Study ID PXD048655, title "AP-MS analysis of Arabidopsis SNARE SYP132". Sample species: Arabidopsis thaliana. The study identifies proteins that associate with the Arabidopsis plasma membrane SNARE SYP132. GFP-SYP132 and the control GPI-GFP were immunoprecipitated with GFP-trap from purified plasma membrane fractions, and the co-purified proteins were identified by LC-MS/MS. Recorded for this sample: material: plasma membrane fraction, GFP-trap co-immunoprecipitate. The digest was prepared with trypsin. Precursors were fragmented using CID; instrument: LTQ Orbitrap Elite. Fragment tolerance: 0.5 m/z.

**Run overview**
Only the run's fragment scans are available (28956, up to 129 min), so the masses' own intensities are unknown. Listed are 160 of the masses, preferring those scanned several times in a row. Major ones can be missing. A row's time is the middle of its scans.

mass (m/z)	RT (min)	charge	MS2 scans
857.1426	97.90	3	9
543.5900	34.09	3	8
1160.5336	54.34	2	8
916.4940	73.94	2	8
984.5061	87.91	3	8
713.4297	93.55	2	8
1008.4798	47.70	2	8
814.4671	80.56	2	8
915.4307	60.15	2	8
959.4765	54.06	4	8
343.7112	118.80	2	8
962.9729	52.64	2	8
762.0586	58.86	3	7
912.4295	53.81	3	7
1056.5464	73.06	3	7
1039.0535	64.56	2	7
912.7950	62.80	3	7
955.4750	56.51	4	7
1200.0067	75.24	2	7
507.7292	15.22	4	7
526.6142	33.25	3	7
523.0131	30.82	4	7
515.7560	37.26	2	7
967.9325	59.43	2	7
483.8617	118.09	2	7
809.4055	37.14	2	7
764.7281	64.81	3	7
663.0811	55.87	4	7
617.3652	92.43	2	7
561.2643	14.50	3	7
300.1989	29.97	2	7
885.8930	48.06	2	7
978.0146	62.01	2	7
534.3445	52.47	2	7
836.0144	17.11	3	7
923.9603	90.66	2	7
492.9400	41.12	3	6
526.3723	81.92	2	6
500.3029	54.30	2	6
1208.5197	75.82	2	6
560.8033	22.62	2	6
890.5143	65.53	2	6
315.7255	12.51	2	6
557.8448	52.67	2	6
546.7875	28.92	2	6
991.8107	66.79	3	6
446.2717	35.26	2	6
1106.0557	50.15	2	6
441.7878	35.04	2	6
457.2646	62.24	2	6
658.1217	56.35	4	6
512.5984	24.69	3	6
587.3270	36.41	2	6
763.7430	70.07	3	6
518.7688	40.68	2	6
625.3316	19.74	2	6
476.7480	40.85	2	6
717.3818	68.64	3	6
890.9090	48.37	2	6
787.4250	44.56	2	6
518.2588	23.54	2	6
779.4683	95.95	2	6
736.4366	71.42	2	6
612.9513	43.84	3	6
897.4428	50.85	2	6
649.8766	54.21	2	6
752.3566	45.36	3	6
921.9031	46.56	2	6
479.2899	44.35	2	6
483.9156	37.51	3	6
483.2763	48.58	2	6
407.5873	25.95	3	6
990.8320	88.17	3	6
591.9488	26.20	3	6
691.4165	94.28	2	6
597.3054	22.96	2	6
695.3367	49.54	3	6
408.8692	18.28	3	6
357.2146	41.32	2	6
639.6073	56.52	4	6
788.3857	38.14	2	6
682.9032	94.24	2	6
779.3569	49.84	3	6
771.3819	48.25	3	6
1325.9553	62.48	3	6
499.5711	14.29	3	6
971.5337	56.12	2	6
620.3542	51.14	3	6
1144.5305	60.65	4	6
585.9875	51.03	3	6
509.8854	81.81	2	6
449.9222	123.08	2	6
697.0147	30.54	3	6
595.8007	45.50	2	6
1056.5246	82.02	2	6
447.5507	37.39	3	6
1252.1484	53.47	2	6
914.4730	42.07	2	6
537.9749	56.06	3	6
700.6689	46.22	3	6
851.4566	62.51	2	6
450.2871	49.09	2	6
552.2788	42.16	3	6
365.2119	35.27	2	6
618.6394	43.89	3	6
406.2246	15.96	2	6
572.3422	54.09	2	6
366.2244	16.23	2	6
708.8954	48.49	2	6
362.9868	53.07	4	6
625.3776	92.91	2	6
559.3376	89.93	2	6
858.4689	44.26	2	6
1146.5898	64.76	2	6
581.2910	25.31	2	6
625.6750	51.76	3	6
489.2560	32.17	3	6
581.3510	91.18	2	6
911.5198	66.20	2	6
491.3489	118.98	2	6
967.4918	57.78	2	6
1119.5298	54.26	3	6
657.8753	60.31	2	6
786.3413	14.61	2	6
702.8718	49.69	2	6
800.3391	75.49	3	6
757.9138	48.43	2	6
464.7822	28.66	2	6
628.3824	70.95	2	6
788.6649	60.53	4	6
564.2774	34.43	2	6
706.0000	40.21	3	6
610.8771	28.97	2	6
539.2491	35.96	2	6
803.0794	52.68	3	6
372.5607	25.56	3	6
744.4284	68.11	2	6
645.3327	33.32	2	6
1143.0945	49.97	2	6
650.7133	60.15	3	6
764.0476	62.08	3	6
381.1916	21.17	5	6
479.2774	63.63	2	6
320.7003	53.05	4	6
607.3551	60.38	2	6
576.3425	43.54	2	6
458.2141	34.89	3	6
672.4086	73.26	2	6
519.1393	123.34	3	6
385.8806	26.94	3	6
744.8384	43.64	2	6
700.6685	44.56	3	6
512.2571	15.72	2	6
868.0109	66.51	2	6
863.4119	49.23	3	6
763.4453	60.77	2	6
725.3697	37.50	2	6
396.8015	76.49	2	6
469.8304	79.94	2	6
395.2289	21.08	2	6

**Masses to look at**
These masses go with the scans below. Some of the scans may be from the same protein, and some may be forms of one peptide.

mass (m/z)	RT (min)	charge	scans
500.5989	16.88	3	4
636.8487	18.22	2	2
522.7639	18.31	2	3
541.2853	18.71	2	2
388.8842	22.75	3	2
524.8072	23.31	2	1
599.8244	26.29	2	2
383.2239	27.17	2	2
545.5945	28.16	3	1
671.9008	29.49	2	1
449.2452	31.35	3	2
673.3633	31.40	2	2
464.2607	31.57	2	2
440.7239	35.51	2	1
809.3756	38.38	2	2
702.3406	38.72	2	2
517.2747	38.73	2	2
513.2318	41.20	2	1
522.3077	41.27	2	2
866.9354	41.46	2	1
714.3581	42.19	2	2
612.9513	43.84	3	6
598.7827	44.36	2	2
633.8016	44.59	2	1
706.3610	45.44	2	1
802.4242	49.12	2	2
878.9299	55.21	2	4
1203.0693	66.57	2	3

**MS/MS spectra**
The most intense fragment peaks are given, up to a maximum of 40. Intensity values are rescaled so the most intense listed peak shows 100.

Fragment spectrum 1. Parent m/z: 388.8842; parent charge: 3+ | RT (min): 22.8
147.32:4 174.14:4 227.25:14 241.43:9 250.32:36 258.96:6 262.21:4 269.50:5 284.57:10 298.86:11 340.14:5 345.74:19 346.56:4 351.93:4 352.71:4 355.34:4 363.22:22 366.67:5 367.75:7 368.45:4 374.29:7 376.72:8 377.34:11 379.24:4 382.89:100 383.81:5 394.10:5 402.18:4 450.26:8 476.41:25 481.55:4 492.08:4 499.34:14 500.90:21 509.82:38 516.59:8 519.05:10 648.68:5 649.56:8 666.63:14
Likeliest peptide: RKVDW(+3.99)LTDK [high, 90%]
Fragment annotation: y1 = 147.32 | b4-18^2 = 241.43 | b4^2 = 250.32 | y2 = 262.21 | y3 = 363.22 | y4 = 476.41 | b4 = 499.34 | b8-18^2 = 500.90 | b8^2 = 509.82 | y5 = 666.63

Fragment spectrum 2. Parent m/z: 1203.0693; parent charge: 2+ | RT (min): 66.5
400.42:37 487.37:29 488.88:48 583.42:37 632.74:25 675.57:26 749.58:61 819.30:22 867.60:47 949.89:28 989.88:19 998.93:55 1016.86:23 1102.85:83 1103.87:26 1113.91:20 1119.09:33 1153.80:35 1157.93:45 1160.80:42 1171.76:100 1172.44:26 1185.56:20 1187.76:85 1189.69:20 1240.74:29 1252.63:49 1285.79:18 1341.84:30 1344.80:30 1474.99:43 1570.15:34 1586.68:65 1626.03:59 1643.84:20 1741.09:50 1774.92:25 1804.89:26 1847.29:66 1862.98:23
Likeliest peptide: DM(+15.99)AIIAMGIEIESHEFDPVGSK [moderate, 75%] / DMAIIAM(+15.99)GIEIESHEFDPVGSK [very low, 15%]
The peaks do not settle the modification site.
Fragment annotation for the leading candidate: y5 = 487.37 | y7 = 749.58 | b8 = 819.30 | y10 = 1102.85 | y10 M+1 = 1103.87 | b12-18 = 1285.79 | y12 = 1344.80 | y14 = 1586.68 | y15 = 1643.84 | y16 = 1774.92

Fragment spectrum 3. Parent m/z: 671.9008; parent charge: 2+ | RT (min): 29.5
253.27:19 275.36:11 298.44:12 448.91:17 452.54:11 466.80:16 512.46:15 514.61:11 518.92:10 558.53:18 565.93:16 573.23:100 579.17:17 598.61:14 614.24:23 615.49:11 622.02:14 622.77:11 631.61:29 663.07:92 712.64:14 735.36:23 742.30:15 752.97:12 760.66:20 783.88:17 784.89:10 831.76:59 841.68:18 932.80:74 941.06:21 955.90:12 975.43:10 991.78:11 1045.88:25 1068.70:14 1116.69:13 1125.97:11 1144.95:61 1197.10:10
Likeliest peptide: VVVLTAEEVQKK [very high, 99%]
Fragment annotation: y2 = 275.36 | b3 = 298.44 | b5 = 512.46 | y10^2 = 573.23 | y11^2 = 622.77 | y5 = 631.61 | parent-18^2 = 663.07 | b7 = 712.64 | y6 = 760.66 | y7 = 831.76 | b8 = 841.68 | y8 = 932.80 | y9 = 1045.88 | b10 = 1068.70 | y10 = 1144.95 | b11 = 1197.10

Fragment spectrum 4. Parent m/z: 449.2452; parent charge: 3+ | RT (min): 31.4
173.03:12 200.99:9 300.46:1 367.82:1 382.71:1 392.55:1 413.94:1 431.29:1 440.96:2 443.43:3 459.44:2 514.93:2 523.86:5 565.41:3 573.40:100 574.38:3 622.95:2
Likeliest peptide: TVVEEEEAKLAK [high, 90%]
Fragment annotation: a2 = 173.03 | b2 = 200.99 | parent-18^3 = 443.43 | y9^2 = 523.86 | y10^2 = 573.40

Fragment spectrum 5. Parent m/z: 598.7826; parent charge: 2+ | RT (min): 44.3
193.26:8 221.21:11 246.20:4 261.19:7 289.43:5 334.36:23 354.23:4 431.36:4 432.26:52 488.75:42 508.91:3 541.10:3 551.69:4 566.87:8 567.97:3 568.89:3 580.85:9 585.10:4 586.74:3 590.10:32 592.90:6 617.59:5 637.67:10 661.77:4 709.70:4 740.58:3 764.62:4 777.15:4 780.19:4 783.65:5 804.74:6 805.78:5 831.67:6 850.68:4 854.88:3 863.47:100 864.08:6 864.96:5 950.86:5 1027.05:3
Likeliest peptide: GYLPEGFEER [very high, 99%]
Fragment annotation: a2 = 193.26 | b2 = 221.21 | b3 = 334.36 | b4 = 431.36 | y7^2 = 432.26 | y8^2 = 488.75 | parent-18^2 = 590.10 | b6 = 617.59 | y5 = 637.67 | b7 = 764.62 | y7 = 863.47

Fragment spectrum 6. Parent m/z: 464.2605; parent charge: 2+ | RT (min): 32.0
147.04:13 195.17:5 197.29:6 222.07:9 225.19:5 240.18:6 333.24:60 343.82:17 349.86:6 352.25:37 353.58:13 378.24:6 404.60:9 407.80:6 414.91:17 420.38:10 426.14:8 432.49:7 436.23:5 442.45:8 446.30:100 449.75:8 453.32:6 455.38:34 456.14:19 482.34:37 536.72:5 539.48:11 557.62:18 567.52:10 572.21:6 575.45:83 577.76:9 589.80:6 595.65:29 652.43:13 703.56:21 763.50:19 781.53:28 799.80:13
Likeliest peptide: (-17.03)-QLKELGEK [very high, 99%]
Fragment annotation: y1 = 147.04 | a2 = 197.29 | b2 = 225.19 | y3 = 333.24 | y6^2 = 352.25 | y4 = 446.30 | parent-18^2 = 455.38 | b4 = 482.34 | y5 = 575.45 | b5 = 595.65 | b6 = 652.43 | y6 = 703.56 | b7-18 = 763.50 | b7 = 781.53

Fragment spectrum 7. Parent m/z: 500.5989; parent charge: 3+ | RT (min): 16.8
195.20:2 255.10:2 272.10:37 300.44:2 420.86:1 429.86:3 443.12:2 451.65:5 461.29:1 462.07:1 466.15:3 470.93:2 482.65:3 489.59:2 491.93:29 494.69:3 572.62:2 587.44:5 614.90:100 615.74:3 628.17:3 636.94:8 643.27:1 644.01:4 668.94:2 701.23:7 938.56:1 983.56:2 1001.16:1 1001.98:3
Likeliest peptide: VQELETEKRDPR [high, 90%]
Fragment annotation: y2 = 272.10 | parent-18^3 = 494.69 | y9^2 = 572.62 | b10^2 = 614.90 | y10^2 = 636.94 | y11^2 = 701.23

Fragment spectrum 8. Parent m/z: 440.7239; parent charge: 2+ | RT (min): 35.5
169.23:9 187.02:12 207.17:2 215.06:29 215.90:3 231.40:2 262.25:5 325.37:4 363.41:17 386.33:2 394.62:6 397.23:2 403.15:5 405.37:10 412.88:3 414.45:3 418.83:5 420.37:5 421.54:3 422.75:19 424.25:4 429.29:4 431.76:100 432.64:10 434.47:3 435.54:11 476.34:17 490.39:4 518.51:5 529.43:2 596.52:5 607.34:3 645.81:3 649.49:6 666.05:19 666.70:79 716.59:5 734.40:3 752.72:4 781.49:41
Against scan 1, this peptide measures about 284.20 Da lighter. Recurring here: scan 1's y2, y3, y4 and y5. Shifted by that mass: scan 1's b4 to 215.06 (b2 here).
Likeliest peptide: VDW(+3.99)LTDK [high, 90%]
Fragment annotation: a2 = 187.02 | b2 = 215.06 | y2 = 262.25 | y3 = 363.41 | b3 = 405.37 | parent-18^2 = 431.76 | y4 = 476.34 | a4 = 490.39 | b4 = 518.51 | y5-17 = 649.49 | y5 = 666.70 | b6 = 734.40 | y6 = 781.49

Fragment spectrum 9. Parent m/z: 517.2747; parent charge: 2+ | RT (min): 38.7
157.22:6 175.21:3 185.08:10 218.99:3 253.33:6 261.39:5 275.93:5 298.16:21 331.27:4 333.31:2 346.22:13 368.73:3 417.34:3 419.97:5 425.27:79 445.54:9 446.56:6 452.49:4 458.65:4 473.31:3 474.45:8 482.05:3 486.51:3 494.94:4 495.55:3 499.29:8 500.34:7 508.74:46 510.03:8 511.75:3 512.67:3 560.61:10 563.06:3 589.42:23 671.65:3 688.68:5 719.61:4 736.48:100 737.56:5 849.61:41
Likeliest peptide: ALIFDQGNR [very high, 99%]
Fragment annotation: y1 = 175.21 | b2 = 185.08 | b3 = 298.16 | y3 = 346.22 | y7^2 = 425.27 | b4 = 445.54 | y4 = 474.45 | y8^2 = 482.05 | parent-18^2 = 508.74 | b5 = 560.61 | y5 = 589.42 | b6 = 688.68 | y6-17 = 719.61 | y6 = 736.48 | y6 M+1 = 737.56 | y7 = 849.61

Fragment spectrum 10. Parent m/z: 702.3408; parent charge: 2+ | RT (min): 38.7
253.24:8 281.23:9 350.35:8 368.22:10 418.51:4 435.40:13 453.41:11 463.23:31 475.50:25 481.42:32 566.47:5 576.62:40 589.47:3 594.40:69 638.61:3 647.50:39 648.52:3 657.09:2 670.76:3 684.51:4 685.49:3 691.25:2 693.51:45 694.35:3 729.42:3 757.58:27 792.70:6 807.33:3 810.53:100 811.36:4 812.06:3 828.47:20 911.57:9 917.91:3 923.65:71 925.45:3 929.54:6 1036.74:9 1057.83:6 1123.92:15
Likeliest peptide: C(+39.99)HSIIYATGATAR [moderate, 75%]
Fragment annotation: a2 = 253.24 | b2 = 281.23 | b3-18 = 350.35 | b3 = 368.22 | y4 = 418.51 | a4 or y9-18^2 = 453.41 | b4-18 = 463.23 | y5 = 475.50 | b4 = 481.42 | a5 = 566.47 | y6 = 576.62 | b5 = 594.40 | y7 = 647.50 | y7 M+1 = 648.52 | parent-18^2 = 693.51 | a6 = 729.42 | b6 = 757.58 | y8-18 = 792.70 | y8 = 810.53 | y8 M+1 = 811.36 | b7 = 828.47 | b8-18 = 911.57 | y9 = 923.65 | b8 = 929.54 | y10 = 1036.74 | y11 = 1123.92

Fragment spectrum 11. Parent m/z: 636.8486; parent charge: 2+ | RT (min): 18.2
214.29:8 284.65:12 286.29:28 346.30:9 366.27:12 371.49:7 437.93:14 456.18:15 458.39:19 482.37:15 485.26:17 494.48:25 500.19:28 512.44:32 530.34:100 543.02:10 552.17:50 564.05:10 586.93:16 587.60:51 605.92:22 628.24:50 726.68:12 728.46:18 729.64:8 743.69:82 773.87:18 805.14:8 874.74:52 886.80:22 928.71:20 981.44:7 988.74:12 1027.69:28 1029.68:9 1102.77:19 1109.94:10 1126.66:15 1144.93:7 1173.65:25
Likeliest peptide: VADITSRPSAQK [very high, 99%]
Fragment annotation: b3 = 286.29 | y3 = 346.30 | a4 = 371.49 | y8^2 = 437.93 | b5-18 = 482.37 | y9^2 = 494.48 | b5 or b10^2 = 500.19 | y5-18 = 512.44 | y5 = 530.34 | y10^2 = 552.17 | b11^2 = 564.05 | y11^2 or b6 = 587.60 | parent-18^2 = 628.24 | b7 = 743.69 | y8 = 874.74 | b10-17 = 981.44 | y10 = 1102.77 | b11 = 1126.66 | y11 = 1173.65

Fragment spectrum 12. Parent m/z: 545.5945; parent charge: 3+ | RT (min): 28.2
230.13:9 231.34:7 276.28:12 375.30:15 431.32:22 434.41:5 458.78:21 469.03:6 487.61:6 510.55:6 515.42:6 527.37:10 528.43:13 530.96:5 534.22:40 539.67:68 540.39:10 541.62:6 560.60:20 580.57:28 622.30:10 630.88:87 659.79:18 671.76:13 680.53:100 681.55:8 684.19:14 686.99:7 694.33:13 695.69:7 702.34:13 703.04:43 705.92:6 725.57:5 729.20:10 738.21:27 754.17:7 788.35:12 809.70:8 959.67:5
Likeliest peptide: C(+57.02)DVTNEKEVENAVK [very high, 99%]
Fragment annotation: b2 = 276.28 | b3 = 375.30 | y4 = 431.32 | y8^2 = 458.78 | parent-18^3 = 539.67 | y5 = 560.60 | y10^2 = 580.57 | y11^2 = 630.88 | b11^2 or y6 = 659.79 | y12-18^2 = 671.76 | y12^2 = 680.53 | b12^2 = 695.69 | b6-17 = 702.34 | y13-18^2 = 729.20 | y13^2 = 738.21 | y7 = 788.35

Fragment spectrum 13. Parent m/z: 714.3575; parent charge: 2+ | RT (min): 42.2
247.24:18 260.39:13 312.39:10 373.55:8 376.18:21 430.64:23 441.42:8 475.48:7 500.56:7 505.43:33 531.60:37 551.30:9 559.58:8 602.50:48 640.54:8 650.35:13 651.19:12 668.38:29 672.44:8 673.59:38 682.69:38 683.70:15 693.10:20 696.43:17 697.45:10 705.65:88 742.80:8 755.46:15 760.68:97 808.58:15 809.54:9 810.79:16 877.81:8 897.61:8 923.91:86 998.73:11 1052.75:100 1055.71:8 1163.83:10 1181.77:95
Likeliest peptide: M(+15.99)VEEYSAATGILK [very high, 99%]
Fragment annotation: b2 = 247.24 | y2 = 260.39 | y3 = 373.55 | b3 = 376.18 | y4 = 430.64 | b4 = 505.43 | y5 = 531.60 | y6 = 602.50 | a5 = 640.54 | b5-18 = 650.35 | b5 = 668.38 | y7 = 673.59 | parent-18^2 = 705.65 | y8-18 = 742.80 | b6 = 755.46 | y8 = 760.68 | b7-18 = 808.58 | b7-18 M+1 = 809.54 | b8 = 897.61 | y9 = 923.91 | b9 = 998.73 | y10 = 1052.75 | b10 = 1055.71 | y11-18 = 1163.83 | y11 = 1181.77

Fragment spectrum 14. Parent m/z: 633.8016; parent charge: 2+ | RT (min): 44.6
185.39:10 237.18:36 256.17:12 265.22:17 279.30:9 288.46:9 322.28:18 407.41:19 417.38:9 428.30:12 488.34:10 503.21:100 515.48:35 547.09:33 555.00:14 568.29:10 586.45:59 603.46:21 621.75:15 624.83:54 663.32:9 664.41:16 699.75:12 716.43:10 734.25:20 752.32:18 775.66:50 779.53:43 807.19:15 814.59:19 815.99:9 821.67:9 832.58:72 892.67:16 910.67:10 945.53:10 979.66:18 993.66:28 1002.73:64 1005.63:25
Likeliest peptide: SAESLDGW(+3.99)EIR [high, 85%]
Fragment annotation: y2 = 288.46 | y3 = 417.38 | b5 = 488.34 | y9^2 = 555.00 | b6 = 603.46 | parent-18^2 = 624.83 | y5 = 664.41 | y6 = 779.53 | b8-18 = 832.58 | y7 = 892.67 | y8 = 979.66

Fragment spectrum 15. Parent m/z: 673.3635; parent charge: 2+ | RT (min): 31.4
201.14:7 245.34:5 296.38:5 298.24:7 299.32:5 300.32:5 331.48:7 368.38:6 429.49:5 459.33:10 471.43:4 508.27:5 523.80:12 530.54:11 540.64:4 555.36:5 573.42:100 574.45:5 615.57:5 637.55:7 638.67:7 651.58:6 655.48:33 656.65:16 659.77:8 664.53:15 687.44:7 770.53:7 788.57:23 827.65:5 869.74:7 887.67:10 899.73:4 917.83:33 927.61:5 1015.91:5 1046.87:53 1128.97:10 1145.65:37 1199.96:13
Likeliest peptide: TVVEEEEAKLAK [very high, 99%]
Fragment annotation: b3 = 300.32 | y3 = 331.48 | b4 = 429.49 | y4 or y8^2 = 459.33 | y9^2 = 523.80 | y5 or a5 = 530.54 | b5-18 = 540.64 | y10^2 = 573.42 | y6 = 659.77 | parent-18^2 = 664.53 | b6 = 687.44 | y7-18 = 770.53 | y7 = 788.57 | b8-18 = 869.74 | b8 = 887.67 | y8-18 = 899.73 | y8 = 917.83 | b9 = 1015.91 | y9 = 1046.87 | b10 = 1128.97 | y10 = 1145.65 | b11 = 1199.96

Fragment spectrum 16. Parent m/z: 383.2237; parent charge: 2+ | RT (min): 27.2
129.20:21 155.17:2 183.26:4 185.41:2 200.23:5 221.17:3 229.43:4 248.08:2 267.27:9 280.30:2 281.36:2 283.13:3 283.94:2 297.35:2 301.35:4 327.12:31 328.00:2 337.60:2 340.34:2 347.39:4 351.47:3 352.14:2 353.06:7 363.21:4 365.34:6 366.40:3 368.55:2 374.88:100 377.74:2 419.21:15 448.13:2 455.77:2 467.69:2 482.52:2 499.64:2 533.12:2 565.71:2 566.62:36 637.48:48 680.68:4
Likeliest peptide: unknown

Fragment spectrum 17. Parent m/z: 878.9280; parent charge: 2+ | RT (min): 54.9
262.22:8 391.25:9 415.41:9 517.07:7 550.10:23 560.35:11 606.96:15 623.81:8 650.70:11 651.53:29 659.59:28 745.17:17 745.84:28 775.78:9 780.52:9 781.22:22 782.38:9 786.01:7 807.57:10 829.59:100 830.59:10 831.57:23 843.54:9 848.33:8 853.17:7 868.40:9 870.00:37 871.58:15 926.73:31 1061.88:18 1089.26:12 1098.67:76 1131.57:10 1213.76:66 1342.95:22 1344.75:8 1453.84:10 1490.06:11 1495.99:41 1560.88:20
Likeliest peptide: VPAFEDGDFKIFESR [low, 50%] / VPAFEDGDFKLFESR [low, 50%]
The I/L forms fit the peaks equally well.
Fragment annotation for the leading candidate: y2 = 262.22 | y3 = 391.25 | b4 = 415.41 | y9^2 = 550.10 | y5 = 651.53 | b6 = 659.59 | y12^2 = 745.84 | y13^2 = 781.22 | y14^2 = 829.59 | b8 = 831.57 | parent-18^2 = 870.00 | y7 = 926.73 | y9 = 1098.67 | y10 = 1213.76 | y11 = 1342.95 | y12 = 1490.06 | b13 = 1495.99 | y13 = 1560.88

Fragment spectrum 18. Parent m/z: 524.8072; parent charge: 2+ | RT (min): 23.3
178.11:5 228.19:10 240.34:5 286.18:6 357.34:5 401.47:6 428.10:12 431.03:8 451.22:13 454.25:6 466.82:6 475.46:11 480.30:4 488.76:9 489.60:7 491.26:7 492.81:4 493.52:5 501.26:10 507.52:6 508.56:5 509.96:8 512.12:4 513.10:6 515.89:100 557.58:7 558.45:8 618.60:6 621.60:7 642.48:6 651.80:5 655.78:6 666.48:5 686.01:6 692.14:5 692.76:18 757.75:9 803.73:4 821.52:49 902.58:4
Likeliest peptide: VKEALTM(+15.99)LK [very high, 99%]
Fragment annotation: b2 = 228.19 | b3 = 357.34 | b4 = 428.10 | y8^2 = 475.46 | y4-17 = 491.26 | parent-18^2 = 515.89 | y5 = 621.60 | b6 = 642.48 | y6 = 692.76 | y7 = 821.52 | b8 = 902.58

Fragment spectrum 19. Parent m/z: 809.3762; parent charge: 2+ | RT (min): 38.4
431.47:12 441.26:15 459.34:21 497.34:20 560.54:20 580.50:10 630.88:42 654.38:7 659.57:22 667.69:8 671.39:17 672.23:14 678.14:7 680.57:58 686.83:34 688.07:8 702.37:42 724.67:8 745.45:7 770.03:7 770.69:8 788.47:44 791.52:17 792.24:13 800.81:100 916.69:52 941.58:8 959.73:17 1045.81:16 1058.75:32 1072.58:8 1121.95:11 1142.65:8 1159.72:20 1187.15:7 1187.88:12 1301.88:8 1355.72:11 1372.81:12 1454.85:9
Compared with scan 12, the neutral mass is about 17.02 Da lighter. Recurring here: scan 12's y4, y5, y7, y10^2, y11^2 and y12^2.
Likeliest peptide: C(+39.99)DVTNEKEVENAVK [moderate, 75%]
Fragment annotation: y4 = 431.47 | b4-18 = 441.26 | b4 = 459.34 | y5 = 560.54 | y10^2 = 580.50 | y11^2 = 630.88 | y6 = 659.57 | b12-18^2 = 678.14 | y12^2 = 680.57 | b6 = 702.37 | y7-18 = 770.69 | y7 = 788.47 | parent-18^2 = 800.81 | y8 = 916.69 | b8-18 = 941.58 | b8 = 959.73 | y9 = 1045.81 | b9 = 1058.75 | y10-17 = 1142.65 | y10 = 1159.72 | b10 = 1187.88 | b11 = 1301.88 | b12-17 = 1355.72 | b12 = 1372.81 | b13-17 = 1454.85

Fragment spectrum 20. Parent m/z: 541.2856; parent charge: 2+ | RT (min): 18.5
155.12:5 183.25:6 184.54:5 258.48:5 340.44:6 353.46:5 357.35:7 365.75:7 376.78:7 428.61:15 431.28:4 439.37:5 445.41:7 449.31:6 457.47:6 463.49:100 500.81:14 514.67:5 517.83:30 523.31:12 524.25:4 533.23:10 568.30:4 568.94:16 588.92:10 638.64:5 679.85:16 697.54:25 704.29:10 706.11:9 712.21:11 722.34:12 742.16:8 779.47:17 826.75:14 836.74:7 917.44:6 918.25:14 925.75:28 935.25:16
Likeliest peptide: GVVEEAHNVK [very high, 99%]
Fragment annotation: a4 = 357.35 | y8^2 = 463.49 | b5 = 514.67 | y6 = 697.54 | b7 = 722.34 | y7 = 826.75 | b8 = 836.74 | y8 = 925.75

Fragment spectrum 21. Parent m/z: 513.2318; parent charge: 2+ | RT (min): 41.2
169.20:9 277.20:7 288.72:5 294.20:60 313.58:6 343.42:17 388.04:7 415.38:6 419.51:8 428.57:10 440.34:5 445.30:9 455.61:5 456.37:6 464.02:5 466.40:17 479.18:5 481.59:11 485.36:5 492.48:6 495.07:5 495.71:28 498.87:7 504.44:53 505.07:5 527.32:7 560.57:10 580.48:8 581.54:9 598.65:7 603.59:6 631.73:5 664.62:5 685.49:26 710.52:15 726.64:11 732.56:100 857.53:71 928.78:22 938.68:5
Likeliest peptide: PAFEDGDFK [very high, 99%]
Fragment annotation: b2 = 169.20 | y2-17 = 277.20 | y2 = 294.20 | b4 = 445.30 | y4 = 466.40 | parent-18^2 = 504.44 | b5 = 560.57 | y5 = 581.54 | y6 = 710.52 | b7 = 732.56 | y7 = 857.53 | y8 = 928.78

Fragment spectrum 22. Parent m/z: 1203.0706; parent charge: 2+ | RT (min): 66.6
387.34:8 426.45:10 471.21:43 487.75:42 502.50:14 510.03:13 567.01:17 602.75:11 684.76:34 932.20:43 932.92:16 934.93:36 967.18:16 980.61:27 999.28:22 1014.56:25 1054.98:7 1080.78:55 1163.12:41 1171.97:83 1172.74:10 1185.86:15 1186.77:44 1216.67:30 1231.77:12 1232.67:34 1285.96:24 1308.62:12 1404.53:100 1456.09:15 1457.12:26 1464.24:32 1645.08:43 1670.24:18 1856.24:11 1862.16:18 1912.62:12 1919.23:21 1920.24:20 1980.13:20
Likeliest peptide: DMAIIAM(+15.99)GIEIESHEFDPVGSK [low, 55%] / DM(+15.99)AIIAMGIEIESHEFDPVGSK [very low, 5%]
The peaks do not settle the modification site.
Fragment annotation for the leading candidate: y5 = 487.75 | y6 = 602.75 | b9 = 932.92 | y11 = 1231.77 | b12-18 = 1285.96 | y17 = 1862.16 | b17 = 1919.23 | b17 M+1 = 1920.24

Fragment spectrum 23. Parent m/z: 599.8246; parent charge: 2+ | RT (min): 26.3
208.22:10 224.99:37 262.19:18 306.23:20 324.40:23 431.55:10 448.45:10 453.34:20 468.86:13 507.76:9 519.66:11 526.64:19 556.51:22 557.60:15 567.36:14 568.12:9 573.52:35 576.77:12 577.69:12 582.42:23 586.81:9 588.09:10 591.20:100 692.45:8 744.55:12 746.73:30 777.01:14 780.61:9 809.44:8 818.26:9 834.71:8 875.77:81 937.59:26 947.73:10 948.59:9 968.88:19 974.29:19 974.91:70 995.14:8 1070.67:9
Likeliest peptide: SHVENLATLSK [very high, 99%]
Fragment annotation: b2 = 224.99 | b3-18 = 306.23 | b3 = 324.40 | y4-17 = 431.55 | y4 = 448.45 | b4 = 453.34 | y5 = 519.66 | y10^2 = 556.51 | b5 = 567.36 | parent-18^2 = 591.20 | y7 = 746.73 | b8-18 = 834.71 | y8 = 875.77 | b9-18 = 947.73 | y9 = 974.91

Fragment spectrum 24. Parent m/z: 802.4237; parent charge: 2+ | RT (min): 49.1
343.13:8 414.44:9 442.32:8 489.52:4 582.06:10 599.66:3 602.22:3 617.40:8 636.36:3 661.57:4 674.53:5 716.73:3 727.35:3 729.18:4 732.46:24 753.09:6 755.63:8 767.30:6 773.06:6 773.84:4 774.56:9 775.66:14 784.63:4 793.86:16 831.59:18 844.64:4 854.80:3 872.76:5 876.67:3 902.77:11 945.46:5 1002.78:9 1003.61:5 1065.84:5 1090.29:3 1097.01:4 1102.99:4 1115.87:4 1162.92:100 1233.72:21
Likeliest peptide: VN(+0.98)GVAPYAVATAINSR [high, 95%]
Fragment annotation: a5 = 414.44 | b5 = 442.32 | y4 = 489.52 | y11^2 = 582.06 | y12^2 = 617.40 | y6 = 661.57 | a7 = 674.53 | y7 = 732.46 | y15^2 = 753.09 | b8-18 = 755.63 | parent-18^2 = 793.86 | y8 = 831.59 | a9 = 844.64 | b9 = 872.76 | y9 = 902.77 | y10 = 1065.84 | b12 = 1115.87 | y11 = 1162.92 | y12 = 1233.72

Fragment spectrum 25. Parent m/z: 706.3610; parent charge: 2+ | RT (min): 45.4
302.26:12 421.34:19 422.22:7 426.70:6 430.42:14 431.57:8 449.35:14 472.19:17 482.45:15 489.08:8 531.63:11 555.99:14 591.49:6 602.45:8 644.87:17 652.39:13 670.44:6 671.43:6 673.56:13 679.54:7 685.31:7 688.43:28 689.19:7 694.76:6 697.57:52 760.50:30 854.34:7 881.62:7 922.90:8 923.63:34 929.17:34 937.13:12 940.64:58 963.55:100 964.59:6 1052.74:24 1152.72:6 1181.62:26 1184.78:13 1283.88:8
Relative to scan 13, the neutral mass is about 15.99 Da lighter. Shared peaks include that scan's y4, y5, y6, y7, y8, y9, y10 and y11. Moved by the same mass: that scan's b4 to 489.08, b5 to 652.39, b8 to 881.62.
Likeliest peptide: MVEEYSAATGILK [very high, 99%]
Fragment annotation: y4 = 430.42 | b4 = 489.08 | y5 = 531.63 | y11^2 = 591.49 | y6 = 602.45 | b5 = 652.39 | y7 = 673.56 | parent-18^2 = 697.57 | y8 = 760.50 | b8 = 881.62 | y9 = 923.63 | y10 = 1052.74 | b11 = 1152.72 | y11 = 1181.62

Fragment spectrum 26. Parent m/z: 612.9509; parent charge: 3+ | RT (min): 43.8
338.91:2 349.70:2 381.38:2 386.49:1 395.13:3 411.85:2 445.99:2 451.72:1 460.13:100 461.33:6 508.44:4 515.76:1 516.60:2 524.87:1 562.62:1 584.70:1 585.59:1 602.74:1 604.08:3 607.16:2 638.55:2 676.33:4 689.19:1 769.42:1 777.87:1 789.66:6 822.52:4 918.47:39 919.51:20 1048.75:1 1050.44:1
Likeliest peptide: KSEQSGDGEDDKSWLR [very low, 30%] / DIYHEMEPYVSSNPR [very low, 10%]
Another sequence also explains some of the peaks.
Fragment annotation for the leading candidate: b8^2 = 395.13 | b9^2 = 460.13 | b10-18^2 = 508.44 | b8 = 789.66 | b9 = 918.47

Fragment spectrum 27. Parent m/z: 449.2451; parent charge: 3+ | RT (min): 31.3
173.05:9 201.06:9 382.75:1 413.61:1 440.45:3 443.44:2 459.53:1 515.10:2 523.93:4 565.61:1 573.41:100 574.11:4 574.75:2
The same precursor as scan 4 and at about the same time. Recurring here: that scan's b2, y9^2 and y10^2.
Likeliest peptide: TVVEEEEAKLAK [high, 90%]
Fragment annotation: a2 = 173.05 | b2 = 201.06 | y9^2 = 523.93 | y10^2 = 573.41

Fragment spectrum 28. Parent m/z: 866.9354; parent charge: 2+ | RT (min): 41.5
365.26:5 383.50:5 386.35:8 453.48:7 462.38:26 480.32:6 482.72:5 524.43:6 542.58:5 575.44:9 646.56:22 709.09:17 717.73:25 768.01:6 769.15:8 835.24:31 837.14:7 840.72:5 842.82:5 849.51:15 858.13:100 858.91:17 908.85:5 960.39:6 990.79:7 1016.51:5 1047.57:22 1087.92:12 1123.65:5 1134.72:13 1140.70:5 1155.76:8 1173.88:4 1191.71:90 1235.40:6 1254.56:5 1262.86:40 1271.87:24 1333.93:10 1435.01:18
Likeliest peptide: QAVTAAGSGC(+57.02)IAALSAER [very high, 99%]
Fragment annotation: b4-17 = 383.50 | b5-18 = 453.48 | y4 = 462.38 | b6 = 542.58 | y5 = 575.44 | y6 = 646.56 | y15-18^2 = 709.09 | y7 = 717.73 | parent-18^2 = 858.13 | y9 = 990.79 | b11 = 1016.51 | y10 = 1047.57 | b12 = 1087.92 | y11 = 1134.72 | b13-18 = 1140.70 | y12-18 = 1173.88 | y12 = 1191.71 | y13 = 1262.86 | b14 = 1271.87 | y14 = 1333.93 | y15 = 1435.01

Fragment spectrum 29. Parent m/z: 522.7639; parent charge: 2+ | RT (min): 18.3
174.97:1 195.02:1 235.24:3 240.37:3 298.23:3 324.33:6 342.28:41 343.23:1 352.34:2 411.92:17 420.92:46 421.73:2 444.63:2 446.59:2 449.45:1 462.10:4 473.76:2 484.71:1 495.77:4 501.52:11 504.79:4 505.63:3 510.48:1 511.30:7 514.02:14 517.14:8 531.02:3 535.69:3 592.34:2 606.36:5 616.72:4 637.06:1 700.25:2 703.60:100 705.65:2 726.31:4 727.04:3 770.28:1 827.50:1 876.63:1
Likeliest peptide: FGHPASTATR [very high, 99%]
Fragment annotation: b3-18 = 324.33 | b3 = 342.28 | y7^2 = 352.34 | y8-18^2 = 411.92 | y8^2 = 420.92 | parent-18^2 = 514.02 | y6 = 606.36 | y7 = 703.60

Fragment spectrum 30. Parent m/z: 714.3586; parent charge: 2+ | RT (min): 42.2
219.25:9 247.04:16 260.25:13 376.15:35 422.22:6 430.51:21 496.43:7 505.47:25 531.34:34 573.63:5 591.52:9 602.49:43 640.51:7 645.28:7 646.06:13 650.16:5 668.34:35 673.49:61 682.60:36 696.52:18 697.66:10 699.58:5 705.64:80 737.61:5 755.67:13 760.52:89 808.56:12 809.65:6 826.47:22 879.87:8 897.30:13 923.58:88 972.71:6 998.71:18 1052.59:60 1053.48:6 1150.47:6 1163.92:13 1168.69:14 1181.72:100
The same precursor as scan 13 and at about the same time. The peaks in common include scan 13's y4, y5, y6, y7, y8, y9, y10 and y11.
Likeliest peptide: M(+15.99)VEEYSAATGILK [very high, 99%]
Fragment annotation: a2 = 219.25 | b2 = 247.04 | y2 = 260.25 | b3 = 376.15 | y4 = 430.51 | b4 = 505.47 | y5 = 531.34 | y11^2 = 591.52 | y6 = 602.49 | a5 = 640.51 | b5-18 = 650.16 | b5 = 668.34 | y7 = 673.49 | parent-18^2 = 705.64 | y8 = 760.52 | b7-18 = 808.56 | b7-18 M+1 = 809.65 | b7 = 826.47 | b8 = 897.30 | y9 = 923.58 | b9 = 998.71 | y10 = 1052.59 | y10 M+1 = 1053.48 | b11-18 = 1150.47 | b11 = 1168.69 | y11 = 1181.72

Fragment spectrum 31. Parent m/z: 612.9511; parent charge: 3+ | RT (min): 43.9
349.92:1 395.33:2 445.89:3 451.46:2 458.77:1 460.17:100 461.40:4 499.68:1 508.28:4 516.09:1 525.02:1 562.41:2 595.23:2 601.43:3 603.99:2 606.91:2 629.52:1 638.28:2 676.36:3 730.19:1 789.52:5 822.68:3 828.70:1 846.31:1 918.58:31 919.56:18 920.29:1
Likeliest peptide: DIYHEMEPYVSSNPR [very low, 15%] / KSEQSGDGEDDKSWLR [very low, 15%]
Another sequence also explains some of the peaks.
Fragment annotation for the leading candidate: b7^2 or y8^2 = 460.17 | b8^2 = 508.28 | b6 = 789.52 | y7 = 822.68 | b7 = 918.58

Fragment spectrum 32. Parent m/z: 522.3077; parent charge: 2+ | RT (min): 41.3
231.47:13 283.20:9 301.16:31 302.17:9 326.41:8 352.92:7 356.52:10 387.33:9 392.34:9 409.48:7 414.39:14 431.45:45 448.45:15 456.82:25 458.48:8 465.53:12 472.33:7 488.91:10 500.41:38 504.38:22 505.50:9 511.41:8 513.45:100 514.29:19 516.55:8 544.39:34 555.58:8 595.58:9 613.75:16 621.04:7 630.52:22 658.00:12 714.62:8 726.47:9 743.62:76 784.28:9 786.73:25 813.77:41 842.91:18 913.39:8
Likeliest peptide: NSVIKDGVVI [very high, 99%]
Fragment annotation: y2 = 231.47 | b3-18 = 283.20 | b3 = 301.16 | y4 = 387.33 | b4 = 414.39 | y9^2 = 465.53 | parent-18^2 = 513.45 | y6 = 630.52 | b7 = 714.62 | y7-17 = 726.47 | y7 = 743.62 | b8 = 813.77 | y8 = 842.91

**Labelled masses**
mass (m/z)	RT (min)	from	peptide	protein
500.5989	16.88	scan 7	VQELETEKRDPR	ADG2
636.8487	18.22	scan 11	VADITSRPSAQK	GSTF6
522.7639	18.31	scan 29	FGHPASTATR	GSTF6 (or a close relative)
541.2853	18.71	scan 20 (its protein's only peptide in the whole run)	GVVEEAHNVK	KAI2 (rests on one peptide)
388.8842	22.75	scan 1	RKVDW(+3.99)LTDK	EIF4A1 (or a close relative)
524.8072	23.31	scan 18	VKEALTM(+15.99)LK	PATL1
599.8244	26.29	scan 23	SHVENLATLSK	At1g05350
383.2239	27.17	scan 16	unassigned	-
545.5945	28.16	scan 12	C(+57.02)DVTNEKEVENAVK	SDR3a
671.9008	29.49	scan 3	VVVLTAEEVQKK	PATL1
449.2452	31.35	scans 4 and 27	TVVEEEEAKLAK	GSTF6 (or a close relative)
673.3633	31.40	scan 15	TVVEEEEAKLAK	GSTF6 (or a close relative)
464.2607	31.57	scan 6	(-17.03)-QLKELGEK	HSP70-6 (or a close relative)
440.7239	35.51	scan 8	VDW(+3.99)LTDK	EIF4A1 (or a close relative)
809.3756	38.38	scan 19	C(+39.99)DVTNEKEVENAVK (uncertain)	SDR3a, if the peptide is right
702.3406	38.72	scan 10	C(+39.99)HSIIYATGATAR (uncertain)	NTRC, if the peptide is right
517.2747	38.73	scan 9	ALIFDQGNR	HCF173
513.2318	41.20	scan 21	PAFEDGDFK	GSTF6 (or a close relative)
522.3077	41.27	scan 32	NSVIKDGVVI	ADG2
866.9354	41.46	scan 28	QAVTAAGSGC(+57.02)IAALSAER	NTRC
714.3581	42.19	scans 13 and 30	M(+15.99)VEEYSAATGILK	SDR3a
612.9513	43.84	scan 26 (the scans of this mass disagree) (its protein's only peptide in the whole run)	KSEQSGDGEDDKSWLR (only a guess)	CDC48C, if the peptide is right (rests on one peptide)
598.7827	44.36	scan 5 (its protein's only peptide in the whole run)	GYLPEGFEER	UGT92A1 (rests on one peptide)
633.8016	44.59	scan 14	SAESLDGW(+3.99)EIR	HCF173
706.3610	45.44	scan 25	MVEEYSAATGILK	SDR3a
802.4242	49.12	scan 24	VN(+0.98)GVAPYAVATAINSR	SDR3a
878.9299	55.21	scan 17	VPAFEDGDFKIFESR (I or L uncertain)	GSTF6 (or a close relative)
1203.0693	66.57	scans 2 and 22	DM(+15.99)AIIAMGIEIESHEFDPVGSK (site uncertain)	GSTF6

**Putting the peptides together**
- Scans 1 and 8: 2 peptides of Eukaryotic initiation factor 4A-1 (EIF4A1, P41376). These scans cover residues 289-297 of its 412 residues. Each could also come from a close relative.
- Scans 2, 4, 11, 15, 17, 21, 27 and 29: 6 peptides of Glutathione S-transferase F6 (GSTF6, P42760). These scans cover residues 7-16, 55-69, 92-113, 131-142 and 195-206 of its 208 residues. 4 of the peptides could also come from a close relative. Scan 22 may belong here too.
- Scans 3 and 18: 2 peptides of Patellin-1 (PATL1, Q56WK6). These scans cover residues 84-95 and 270-278 of its 573 residues.
- Scans 7 and 32: 2 peptides of Glucose-1-phosphate adenylyltransferase large subunit 1, chloroplastic (ADG2, P55229). These scans cover residues 77-88 and 513-522 of its 522 residues.
- Scans 9 and 14: 2 peptides of Protein HIGH CHLOROPHYLL FLUORESCENCE PHENOTYPE 173, chloroplastic (HCF173, Q8W4D6). These scans cover residues 287-297 and 522-530 of its 598 residues.
- Scans 12, 13, 24, 25 and 30: 3 peptides of Short-chain dehydrogenase reductase 3a (SDR3a, O80713). These scans cover residues 62-75, 182-197 and 204-216 of its 257 residues. Scan 19 may belong here too.